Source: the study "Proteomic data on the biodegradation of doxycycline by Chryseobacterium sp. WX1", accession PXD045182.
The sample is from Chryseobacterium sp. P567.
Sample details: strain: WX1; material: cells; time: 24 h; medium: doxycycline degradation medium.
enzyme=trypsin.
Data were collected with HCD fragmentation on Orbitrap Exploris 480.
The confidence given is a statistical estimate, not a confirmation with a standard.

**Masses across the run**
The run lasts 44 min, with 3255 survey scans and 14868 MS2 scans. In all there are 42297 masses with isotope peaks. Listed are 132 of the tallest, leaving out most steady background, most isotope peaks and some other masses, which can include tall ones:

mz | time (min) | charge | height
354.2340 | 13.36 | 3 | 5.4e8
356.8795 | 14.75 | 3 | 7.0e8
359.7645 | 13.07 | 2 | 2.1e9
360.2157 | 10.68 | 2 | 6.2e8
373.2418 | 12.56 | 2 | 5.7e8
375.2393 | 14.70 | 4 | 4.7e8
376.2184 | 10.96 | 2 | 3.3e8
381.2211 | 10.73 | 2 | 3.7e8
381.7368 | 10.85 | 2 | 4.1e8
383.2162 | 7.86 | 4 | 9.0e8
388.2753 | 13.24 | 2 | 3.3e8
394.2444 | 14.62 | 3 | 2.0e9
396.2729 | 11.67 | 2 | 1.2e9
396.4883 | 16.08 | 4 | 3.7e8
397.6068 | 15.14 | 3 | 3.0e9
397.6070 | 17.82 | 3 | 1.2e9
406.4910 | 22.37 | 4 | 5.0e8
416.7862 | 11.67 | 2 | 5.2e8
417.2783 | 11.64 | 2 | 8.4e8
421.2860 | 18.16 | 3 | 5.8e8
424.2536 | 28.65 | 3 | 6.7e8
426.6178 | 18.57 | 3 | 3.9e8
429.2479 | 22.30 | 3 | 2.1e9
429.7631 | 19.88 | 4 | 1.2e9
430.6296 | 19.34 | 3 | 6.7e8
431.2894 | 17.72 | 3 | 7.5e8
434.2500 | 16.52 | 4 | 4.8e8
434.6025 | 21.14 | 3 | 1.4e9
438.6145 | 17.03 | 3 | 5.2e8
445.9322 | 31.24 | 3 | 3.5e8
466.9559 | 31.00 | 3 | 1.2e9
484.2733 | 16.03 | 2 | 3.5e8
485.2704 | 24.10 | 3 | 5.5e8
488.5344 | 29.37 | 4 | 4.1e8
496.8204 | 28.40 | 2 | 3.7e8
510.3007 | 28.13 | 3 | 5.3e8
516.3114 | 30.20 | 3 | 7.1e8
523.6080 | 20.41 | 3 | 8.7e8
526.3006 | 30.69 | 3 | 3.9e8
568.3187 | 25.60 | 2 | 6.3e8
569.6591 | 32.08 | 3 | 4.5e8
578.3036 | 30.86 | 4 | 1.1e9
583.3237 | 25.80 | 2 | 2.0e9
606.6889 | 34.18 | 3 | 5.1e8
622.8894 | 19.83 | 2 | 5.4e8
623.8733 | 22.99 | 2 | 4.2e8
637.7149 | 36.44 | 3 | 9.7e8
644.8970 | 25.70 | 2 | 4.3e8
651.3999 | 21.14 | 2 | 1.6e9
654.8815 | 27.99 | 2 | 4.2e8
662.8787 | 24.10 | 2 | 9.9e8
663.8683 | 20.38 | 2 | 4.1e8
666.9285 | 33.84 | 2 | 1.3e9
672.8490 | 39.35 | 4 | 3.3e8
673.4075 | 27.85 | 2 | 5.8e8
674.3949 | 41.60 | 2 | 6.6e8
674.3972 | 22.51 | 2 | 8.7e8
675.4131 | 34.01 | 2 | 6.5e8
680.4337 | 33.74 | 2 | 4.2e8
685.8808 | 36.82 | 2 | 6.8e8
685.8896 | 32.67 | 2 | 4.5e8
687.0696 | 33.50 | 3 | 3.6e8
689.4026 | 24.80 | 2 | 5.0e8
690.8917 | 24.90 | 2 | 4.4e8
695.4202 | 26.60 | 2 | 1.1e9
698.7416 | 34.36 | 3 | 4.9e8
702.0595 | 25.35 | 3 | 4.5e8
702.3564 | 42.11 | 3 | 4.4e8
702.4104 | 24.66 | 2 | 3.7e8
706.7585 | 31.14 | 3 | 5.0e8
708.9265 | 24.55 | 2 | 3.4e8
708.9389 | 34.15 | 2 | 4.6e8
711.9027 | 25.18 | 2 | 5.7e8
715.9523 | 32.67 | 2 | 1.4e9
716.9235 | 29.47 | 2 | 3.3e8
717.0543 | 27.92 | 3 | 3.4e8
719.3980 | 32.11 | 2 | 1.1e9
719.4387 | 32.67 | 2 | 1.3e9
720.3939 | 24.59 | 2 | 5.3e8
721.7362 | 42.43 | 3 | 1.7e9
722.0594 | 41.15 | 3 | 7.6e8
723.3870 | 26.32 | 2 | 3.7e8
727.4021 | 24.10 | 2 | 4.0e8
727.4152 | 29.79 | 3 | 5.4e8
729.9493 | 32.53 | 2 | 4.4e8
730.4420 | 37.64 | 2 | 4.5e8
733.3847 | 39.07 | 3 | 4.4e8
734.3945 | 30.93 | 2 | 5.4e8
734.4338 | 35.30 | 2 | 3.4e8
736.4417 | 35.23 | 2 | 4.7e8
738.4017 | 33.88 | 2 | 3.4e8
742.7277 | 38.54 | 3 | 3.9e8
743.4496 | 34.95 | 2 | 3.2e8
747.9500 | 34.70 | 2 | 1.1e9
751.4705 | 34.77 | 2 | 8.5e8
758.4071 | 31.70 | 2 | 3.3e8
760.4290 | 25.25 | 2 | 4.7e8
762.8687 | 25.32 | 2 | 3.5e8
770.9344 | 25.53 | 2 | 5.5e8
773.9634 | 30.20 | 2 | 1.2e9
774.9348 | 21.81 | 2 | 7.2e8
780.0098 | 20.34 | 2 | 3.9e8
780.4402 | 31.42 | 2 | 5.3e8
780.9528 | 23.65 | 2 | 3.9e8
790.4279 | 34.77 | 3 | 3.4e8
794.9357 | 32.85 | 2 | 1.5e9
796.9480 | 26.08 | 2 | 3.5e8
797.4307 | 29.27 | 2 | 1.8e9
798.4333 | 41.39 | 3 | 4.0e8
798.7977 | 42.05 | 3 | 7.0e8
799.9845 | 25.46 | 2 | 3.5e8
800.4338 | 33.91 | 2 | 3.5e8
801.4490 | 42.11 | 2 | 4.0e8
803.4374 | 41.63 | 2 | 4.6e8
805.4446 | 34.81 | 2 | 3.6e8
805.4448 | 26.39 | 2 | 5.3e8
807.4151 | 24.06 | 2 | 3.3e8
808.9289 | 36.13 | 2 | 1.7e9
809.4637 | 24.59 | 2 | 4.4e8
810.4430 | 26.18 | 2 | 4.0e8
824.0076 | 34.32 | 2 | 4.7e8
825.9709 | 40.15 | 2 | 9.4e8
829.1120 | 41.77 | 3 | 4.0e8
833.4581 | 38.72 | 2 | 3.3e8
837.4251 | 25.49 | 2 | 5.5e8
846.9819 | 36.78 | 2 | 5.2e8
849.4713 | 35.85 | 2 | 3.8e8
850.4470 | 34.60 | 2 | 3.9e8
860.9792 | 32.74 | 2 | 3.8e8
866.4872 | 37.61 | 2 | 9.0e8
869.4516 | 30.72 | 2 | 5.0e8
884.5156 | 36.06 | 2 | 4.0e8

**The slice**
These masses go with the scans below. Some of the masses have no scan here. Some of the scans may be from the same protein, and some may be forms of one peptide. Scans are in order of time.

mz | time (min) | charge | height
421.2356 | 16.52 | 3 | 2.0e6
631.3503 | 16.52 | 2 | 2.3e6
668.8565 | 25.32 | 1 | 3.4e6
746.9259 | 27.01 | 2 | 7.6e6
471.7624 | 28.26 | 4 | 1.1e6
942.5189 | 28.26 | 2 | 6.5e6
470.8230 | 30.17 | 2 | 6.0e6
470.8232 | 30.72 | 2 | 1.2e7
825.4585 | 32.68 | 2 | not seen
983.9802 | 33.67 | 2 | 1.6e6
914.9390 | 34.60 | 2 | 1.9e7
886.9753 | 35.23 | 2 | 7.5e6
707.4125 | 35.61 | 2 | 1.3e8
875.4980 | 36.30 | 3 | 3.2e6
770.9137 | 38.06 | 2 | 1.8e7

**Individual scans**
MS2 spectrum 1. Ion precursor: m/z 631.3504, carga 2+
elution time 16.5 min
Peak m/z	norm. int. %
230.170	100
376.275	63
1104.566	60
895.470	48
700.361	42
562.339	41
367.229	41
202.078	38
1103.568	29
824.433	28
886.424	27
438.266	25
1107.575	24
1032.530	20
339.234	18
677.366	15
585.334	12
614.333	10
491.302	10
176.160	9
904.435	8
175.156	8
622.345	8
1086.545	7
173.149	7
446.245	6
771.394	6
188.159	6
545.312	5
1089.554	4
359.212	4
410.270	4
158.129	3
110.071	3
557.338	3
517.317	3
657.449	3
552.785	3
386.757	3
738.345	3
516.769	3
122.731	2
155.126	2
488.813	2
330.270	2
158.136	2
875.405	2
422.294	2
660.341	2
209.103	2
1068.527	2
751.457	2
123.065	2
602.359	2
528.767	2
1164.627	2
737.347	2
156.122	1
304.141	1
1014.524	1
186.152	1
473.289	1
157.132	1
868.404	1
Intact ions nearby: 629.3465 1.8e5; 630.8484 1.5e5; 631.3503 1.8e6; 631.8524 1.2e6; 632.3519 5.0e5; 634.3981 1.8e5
Peptide: [+229.1629]-HAFDADK[+229.1629] (very high, 99%)
Source protein: Phenylalanine--tRNA ligase beta subunit (pheT, A0A411DMG8, Chryseobacterium indologenes)
Matched peaks: whole tag 230.170, y1 376.275, y6 895.470, b4 700.361, y3 562.339, b1 367.229, y5 824.433, b6 886.424, b2 438.266, a1 339.234, y4 677.366, b3 585.334, y2 491.302, p-H2O²⁺ 622.345, b5 771.394, y3-NH3 545.312, a2 410.270, H immonium 110.071, a3 557.338, y4-NH3 660.341, y2-H2O 473.289

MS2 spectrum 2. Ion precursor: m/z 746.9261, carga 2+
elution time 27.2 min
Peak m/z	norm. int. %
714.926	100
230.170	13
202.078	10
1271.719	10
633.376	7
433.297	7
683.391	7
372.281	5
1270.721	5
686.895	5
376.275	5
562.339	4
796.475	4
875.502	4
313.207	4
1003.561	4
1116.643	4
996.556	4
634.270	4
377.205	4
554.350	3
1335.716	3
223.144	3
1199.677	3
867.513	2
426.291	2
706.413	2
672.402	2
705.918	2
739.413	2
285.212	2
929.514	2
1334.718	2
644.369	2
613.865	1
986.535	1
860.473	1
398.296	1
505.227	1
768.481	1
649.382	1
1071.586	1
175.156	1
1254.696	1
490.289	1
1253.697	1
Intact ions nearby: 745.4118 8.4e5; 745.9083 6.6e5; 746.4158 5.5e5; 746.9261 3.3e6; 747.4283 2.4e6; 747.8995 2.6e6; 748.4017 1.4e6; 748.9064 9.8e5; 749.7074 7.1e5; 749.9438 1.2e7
Peptide: [+229.1629]-M[+15.9949]IQEIAEGK[+229.1629] (very high, 99%)
Source protein: Phenylalanine--tRNA ligase beta subunit (pheT, A0A411DMG8, Chryseobacterium indologenes)
Matched peaks: p-CH4SO²⁺ 714.926, whole tag 230.170, y4 633.376, y2 433.297, b4-CH4SO 683.391, y1 376.275, y3 562.339, b5-CH4SO 796.475, y6 875.502, y7 1003.561, y8 1116.643, b7-CH4SO 996.556, b1 377.205, b3-CH4SO 554.350, b6-CH4SO 867.513, b2-CH4SO 426.291, y7-NH3 986.535, b5 860.473, b2 490.289

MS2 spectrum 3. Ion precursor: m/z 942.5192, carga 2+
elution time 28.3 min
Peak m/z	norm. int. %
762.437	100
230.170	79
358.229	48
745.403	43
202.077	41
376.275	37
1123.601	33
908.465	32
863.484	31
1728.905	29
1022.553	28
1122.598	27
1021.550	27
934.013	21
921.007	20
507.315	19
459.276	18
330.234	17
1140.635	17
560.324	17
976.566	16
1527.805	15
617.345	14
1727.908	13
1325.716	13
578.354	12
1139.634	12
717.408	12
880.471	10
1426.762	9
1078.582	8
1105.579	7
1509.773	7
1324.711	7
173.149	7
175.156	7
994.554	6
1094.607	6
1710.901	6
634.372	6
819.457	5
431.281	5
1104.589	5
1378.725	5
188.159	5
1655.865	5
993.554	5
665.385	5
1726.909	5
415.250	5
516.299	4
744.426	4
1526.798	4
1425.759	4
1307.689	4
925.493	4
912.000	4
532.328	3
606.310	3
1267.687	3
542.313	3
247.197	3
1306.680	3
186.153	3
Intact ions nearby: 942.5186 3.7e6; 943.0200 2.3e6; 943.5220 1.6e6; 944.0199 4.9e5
Peptide: [+229.1629]-QTTGQYLTPSAMK[+229.1629] (very high, 99%)
Source protein: T9SS type A sorting domain-containing protein (EU348_20180, A0A411DSR9, Chryseobacterium indologenes)
Matched peaks: y5 762.437, whole tag 230.170, b1 358.229, b5 745.403, y1 376.275, b8 13C 1123.601, b6 908.465, y6 863.484, b7 13C 1022.553, b8 1122.598, b7 1021.550, y2 507.315, b2 459.276, a1 330.234, y8 13C 1140.635, b3 560.324, y7 976.566, b4 617.345, y3 578.354, y8 1139.634, a5 717.408, a6 880.471, b8-NH3 1105.579, y12-NH3 1509.773, y10 1324.711, a8 1094.607, a2 431.281, b8-H2O 1104.589, a7 993.554, y4 665.385, y5-H2O 744.426, y12 1526.798, y11 1425.759, y10-NH3 1307.689, a3 532.328, y9 1267.687, b3-H2O 542.313, b10 1306.680

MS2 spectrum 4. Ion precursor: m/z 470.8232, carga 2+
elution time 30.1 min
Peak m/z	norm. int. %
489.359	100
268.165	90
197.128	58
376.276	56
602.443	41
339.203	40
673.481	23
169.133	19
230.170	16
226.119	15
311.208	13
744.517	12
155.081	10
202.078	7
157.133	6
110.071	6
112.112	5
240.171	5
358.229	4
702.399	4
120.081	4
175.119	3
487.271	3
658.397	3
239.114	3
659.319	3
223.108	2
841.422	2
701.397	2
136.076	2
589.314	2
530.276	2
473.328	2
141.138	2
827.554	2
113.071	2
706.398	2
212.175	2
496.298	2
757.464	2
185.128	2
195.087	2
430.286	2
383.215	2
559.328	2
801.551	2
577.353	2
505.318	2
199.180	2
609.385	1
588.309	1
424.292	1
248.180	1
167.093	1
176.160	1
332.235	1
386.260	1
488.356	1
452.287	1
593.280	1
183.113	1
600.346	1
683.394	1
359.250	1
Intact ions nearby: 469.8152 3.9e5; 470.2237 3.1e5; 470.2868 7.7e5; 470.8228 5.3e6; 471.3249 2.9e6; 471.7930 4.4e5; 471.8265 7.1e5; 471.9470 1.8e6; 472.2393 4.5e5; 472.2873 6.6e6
Peptide: VPAALLK[+229.1629] (moderate, 65%) or VAPALLK[+229.1629] (very low, 10%)
These differ by one swap of neighbours.
Matched peaks for the first candidate: y2 489.359, b3 268.165, b2 197.128, y1 376.276, y3 602.443, b4 339.203, y4 673.481, a2 169.133, whole tag 230.170, a4 311.208, y5 744.517, internal AL-CO 157.133, a3 240.171, internal AL 185.128, a5 424.292, b5 452.287, y1-NH3 359.250

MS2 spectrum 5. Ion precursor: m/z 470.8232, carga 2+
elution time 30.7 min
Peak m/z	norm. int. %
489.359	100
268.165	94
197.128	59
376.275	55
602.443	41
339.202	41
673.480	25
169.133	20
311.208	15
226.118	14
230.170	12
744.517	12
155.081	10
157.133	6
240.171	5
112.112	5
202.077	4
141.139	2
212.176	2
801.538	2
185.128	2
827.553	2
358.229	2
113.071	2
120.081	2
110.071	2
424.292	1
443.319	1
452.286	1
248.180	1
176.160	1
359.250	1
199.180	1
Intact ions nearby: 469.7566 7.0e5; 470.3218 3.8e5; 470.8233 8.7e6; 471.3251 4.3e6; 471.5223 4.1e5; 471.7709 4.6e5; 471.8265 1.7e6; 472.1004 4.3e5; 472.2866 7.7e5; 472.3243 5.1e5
Peptide: VPAALLK[+229.1629] (moderate, 65%) or VAPALLK[+229.1629] (very low, 10%)
These differ by one swap of neighbours.
Matched peaks for the first candidate: y2 489.359, b3 268.165, b2 197.128, y1 376.275, y3 602.443, b4 339.202, y4 673.480, a2 169.133, a4 311.208, whole tag 230.170, y5 744.517, internal AL-CO 157.133, a3 240.171, internal AL 185.128, a5 424.292, b5 452.286, y1-NH3 359.250

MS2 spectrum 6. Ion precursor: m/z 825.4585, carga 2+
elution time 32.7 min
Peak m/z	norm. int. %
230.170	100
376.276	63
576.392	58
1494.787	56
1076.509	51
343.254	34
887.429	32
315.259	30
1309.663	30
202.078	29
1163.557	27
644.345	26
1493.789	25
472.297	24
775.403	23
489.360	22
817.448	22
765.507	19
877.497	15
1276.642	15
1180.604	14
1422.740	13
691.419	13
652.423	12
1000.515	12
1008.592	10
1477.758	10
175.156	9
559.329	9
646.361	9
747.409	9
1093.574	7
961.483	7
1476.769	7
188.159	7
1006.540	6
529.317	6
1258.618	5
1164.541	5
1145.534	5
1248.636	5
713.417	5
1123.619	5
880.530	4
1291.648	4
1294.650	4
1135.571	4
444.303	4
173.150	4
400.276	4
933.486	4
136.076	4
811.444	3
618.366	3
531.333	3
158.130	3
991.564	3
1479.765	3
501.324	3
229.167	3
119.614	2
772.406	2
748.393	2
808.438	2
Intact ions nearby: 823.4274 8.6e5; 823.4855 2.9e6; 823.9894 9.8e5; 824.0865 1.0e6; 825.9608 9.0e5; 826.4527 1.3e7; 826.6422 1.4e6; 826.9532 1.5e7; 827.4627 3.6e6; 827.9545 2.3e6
Peptide: unidentified

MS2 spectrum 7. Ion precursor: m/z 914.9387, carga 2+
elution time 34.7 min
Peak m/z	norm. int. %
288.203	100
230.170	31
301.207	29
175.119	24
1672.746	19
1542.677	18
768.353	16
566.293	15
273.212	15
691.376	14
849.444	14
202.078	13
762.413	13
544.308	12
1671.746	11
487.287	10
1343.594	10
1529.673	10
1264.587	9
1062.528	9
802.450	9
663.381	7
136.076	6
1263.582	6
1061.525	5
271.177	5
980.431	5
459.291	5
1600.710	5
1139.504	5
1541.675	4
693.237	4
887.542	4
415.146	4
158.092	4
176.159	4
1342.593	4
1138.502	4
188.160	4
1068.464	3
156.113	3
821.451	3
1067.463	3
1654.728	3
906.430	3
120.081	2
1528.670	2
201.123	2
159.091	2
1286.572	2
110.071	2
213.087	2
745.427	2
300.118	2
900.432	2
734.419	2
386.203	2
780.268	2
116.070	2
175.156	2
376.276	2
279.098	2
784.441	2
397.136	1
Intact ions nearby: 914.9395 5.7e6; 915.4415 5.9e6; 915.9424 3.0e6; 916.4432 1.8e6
Peptide: [+229.1629]-AWGFASPDSDYDIR (very high, 99%)
Source protein: a variant or close relative of Nucleotidyltransferase domain-containing protein (EU348_16265, A0A411DQI8, Chryseobacterium indologenes)
Matched peaks: y2 288.203, whole tag 230.170, b1 301.207, y1 175.119, y6 768.353, y4 566.293, a1 273.212, b4 691.376, b6 849.444, b5 762.413, b3 544.308, b2 487.287, a4 663.381, Y immonium 136.076, b10 1263.582, b8 1061.525, y2-NH3 271.177, y8 980.431, a2 459.291, y10 13C 1139.504, b12 1541.675, internal PDSDYD 693.237, internal PDSD 415.146, y1-NH3 158.092, y12 1342.593, y10 1138.502, y9 13C 1068.464, a6 821.451, y9 1067.463, p-NH3²⁺ 906.430, F immonium 120.081, y13 1528.670, W immonium 159.091, internal PD 213.087, internal SPD 300.118, a5 734.419, y3-NH3 386.203, internal DY 279.098

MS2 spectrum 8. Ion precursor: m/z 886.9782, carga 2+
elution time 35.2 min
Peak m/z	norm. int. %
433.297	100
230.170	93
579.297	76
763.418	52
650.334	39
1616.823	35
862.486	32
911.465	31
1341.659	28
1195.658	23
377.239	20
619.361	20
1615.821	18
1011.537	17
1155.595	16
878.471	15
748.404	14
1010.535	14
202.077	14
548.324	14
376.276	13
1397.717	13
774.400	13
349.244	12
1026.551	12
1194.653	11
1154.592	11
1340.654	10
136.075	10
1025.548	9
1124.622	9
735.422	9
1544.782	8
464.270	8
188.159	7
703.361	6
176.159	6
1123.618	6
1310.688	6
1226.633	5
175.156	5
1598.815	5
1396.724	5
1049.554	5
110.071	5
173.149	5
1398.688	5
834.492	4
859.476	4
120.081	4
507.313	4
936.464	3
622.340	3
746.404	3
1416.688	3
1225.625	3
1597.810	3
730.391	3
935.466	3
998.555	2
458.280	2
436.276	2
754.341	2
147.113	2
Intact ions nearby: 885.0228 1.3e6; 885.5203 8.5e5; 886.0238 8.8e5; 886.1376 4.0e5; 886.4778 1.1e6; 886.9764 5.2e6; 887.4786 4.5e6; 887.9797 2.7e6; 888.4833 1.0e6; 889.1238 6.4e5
Peptide: [+229.1629]-FSDALVYEADGK[+229.1629] (very high, 99%)
Source protein: Phenylalanine--tRNA ligase beta subunit (pheT, A0A411DMG8, Chryseobacterium indologenes)
Matched peaks: y2 433.297, whole tag 230.170, b3 579.297, b5 763.418, b4 650.334, b6 862.486, y6 911.465, b1 377.239, y4 619.361, y7 13C 1011.537, p-NH3²⁺ 878.471, y5 748.404, y7 1010.535, y3 548.324, y1 376.276, a1 349.244, y9 1194.653, b8 1154.592, b10 1340.654, Y immonium 136.075, b7 1025.548, a5 735.422, b2 464.270, y8 1123.618, y11 1396.724, a6 834.492, F immonium 120.081, a4 622.340, b9 1225.625, y5-H2O 730.391, a2 436.276

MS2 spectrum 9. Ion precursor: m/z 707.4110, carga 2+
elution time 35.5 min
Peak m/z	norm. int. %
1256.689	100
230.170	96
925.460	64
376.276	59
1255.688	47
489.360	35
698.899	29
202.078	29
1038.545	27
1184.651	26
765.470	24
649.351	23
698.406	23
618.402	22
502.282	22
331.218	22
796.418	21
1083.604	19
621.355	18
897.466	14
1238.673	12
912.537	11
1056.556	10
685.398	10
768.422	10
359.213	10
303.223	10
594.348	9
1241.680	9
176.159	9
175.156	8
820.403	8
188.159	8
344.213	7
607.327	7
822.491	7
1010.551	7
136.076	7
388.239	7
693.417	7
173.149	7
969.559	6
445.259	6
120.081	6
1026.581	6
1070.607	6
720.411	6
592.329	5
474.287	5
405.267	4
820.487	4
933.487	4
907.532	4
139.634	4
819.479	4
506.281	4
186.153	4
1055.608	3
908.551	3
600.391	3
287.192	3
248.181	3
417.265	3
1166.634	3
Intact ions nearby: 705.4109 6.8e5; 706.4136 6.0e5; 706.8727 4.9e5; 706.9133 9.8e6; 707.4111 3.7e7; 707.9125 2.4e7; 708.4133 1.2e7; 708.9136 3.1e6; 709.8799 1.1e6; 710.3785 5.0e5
Peptide: [+229.1629]-TGNFFEIK[+229.1629] (very high, 99%)
Source protein: Phenylalanine--tRNA ligase beta subunit (pheT, A0A411DMG8, Chryseobacterium indologenes)
Matched peaks: whole tag 230.170, b6 925.460, y1 376.276, y2 489.360, p-NH3²⁺ 698.899, b7 1038.545, y4 765.470, b4 649.351, p-H2O²⁺ 698.406, y3 618.402, b3 502.282, b1 331.218, b5 796.418, y7 1083.604, a4 621.355, a6 897.466, y5 912.537, a5 768.422, a1 303.223, a7 1010.551, b2 388.239, F immonium 120.081, y6 1026.581, a3 474.287, y3-H2O 600.391

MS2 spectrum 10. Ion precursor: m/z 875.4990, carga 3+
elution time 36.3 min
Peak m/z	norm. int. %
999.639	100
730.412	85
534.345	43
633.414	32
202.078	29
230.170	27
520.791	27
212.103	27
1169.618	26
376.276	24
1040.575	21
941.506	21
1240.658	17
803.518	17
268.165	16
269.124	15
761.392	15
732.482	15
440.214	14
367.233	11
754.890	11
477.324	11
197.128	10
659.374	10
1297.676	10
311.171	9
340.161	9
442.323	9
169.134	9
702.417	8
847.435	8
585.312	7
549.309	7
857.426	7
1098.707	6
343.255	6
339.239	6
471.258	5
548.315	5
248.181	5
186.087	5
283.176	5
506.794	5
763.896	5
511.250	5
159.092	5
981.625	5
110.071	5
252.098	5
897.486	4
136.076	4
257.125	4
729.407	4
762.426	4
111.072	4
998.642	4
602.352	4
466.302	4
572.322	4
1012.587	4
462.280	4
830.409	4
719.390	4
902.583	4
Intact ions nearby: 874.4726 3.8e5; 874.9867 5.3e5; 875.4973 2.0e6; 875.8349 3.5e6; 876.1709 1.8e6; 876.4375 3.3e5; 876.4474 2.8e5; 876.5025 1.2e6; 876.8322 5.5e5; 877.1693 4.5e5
Peptide: [+229.1629]-IVC[+57.0215]GAPNVEAGQTVPVAVVGTK[+229.1629] (very high, 99%)
Source protein: Phenylalanine--tRNA ligase beta subunit (pheT, A0A411DMG8, Chryseobacterium indologenes)
Matched peaks: y8 999.639, b5 730.412, y3 534.345, y4 633.414, whole tag 230.170, internal PN 212.103, b9 1169.618, y1 376.276, b8 1040.575, b7 941.506, b10 1240.658, y6 803.518, internal PVA 268.165, y5 732.482, internal PNVE 440.214, internal VPVA 367.233, y2 477.324, internal VP 197.128, b4 659.374, b11 1297.676, internal PNV 311.171, internal GAPN 340.161, b2 442.323, internal VP-CO 169.134, a5 702.417, y9 1098.707, b1 343.255, internal GQ 186.087, internal PNVEA 511.250, y8-H2O 981.625, internal AGQ 257.125, b3 602.352, internal PVAVV 466.302, a8 1012.587, y7 902.583

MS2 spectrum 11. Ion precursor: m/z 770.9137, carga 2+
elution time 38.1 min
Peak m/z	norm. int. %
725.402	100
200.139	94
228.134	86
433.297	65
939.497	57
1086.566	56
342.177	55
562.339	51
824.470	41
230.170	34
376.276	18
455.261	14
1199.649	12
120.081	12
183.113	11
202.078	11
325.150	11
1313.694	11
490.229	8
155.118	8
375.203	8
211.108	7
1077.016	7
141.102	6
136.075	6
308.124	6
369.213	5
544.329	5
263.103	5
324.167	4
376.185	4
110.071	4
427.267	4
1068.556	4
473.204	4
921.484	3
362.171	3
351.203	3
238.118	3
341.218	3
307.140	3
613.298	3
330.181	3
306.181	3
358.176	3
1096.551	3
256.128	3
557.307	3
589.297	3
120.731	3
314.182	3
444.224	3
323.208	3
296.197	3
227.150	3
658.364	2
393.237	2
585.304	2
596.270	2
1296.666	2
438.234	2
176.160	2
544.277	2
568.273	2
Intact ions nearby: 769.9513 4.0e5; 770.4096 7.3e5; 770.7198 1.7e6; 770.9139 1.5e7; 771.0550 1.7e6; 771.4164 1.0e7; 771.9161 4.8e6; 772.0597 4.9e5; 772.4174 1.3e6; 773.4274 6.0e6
Peptide: NINLFDVYEGK[+229.1629] (very high, 99%)
Source protein: Phenylalanine--tRNA ligase beta subunit (pheT, A0A411DMG8, Chryseobacterium indologenes)
Matched peaks: y4 725.402, a2 200.139, b2 228.134, y2 433.297, y6 939.497, y7 1086.566, b3 342.177, y3 562.339, y5 824.470, whole tag 230.170, y1 376.276, b4 455.261, y8 1199.649, F immonium 120.081, b3-NH3 325.150, y9 1313.694, internal NLFD 490.229, internal NLF 375.203, b2-NH3 211.108, Y immonium 136.075, y3-H2O 544.329, internal FD 263.103, b3-H2O 324.167, internal LFD 376.185, a4 427.267, y7-H2O 1068.556, y6-H2O 921.484, internal FDV 362.171, internal INL 341.218, a3 314.182, b5-NH3 585.304, y9-NH3 1296.666, b4-NH3 438.234

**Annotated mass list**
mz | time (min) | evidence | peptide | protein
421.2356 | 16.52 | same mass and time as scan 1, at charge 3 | [+229.1629]-HAFDADK[+229.1629] | pheT
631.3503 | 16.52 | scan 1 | [+229.1629]-HAFDADK[+229.1629] | pheT
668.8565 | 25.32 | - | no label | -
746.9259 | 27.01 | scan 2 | [+229.1629]-M[+15.9949]IQEIAEGK[+229.1629] | pheT
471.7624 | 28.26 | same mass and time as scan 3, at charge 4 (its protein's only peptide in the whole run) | [+229.1629]-QTTGQYLTPSAMK[+229.1629] | T9SS type A sorting domain-containing protein (A0A411DSR9) (rests on one peptide)
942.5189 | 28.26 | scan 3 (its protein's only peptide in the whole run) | [+229.1629]-QTTGQYLTPSAMK[+229.1629] | T9SS type A sorting domain-containing protein (A0A411DSR9) (rests on one peptide)
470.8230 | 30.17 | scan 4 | VPAALLK[+229.1629] (uncertain) | -
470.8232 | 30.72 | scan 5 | VPAALLK[+229.1629] (uncertain) | -
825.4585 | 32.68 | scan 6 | no label | -
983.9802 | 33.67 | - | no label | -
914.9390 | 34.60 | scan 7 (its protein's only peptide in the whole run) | [+229.1629]-AWGFASPDSDYDIR | a variant or close relative of Nucleotidyltransferase domain-containing protein (A0A411DQI8) (rests on one peptide)
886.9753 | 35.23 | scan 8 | [+229.1629]-FSDALVYEADGK[+229.1629] | pheT
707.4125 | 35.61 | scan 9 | [+229.1629]-TGNFFEIK[+229.1629] | pheT
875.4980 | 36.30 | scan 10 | [+229.1629]-IVC[+57.0215]GAPNVEAGQTVPVAVVGTK[+229.1629] | pheT
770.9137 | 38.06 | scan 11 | NINLFDVYEGK[+229.1629] | pheT

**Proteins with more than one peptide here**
- Scans 1, 2, 8, 9, 10 and 11: 6 peptides of Phenylalanine--tRNA ligase beta subunit (pheT, A0A411DMG8, Chryseobacterium indologenes). These scans cover residues 80-101, 106-113, 278-284, 394-402, 648-659 and 742-752 of its 800 residues.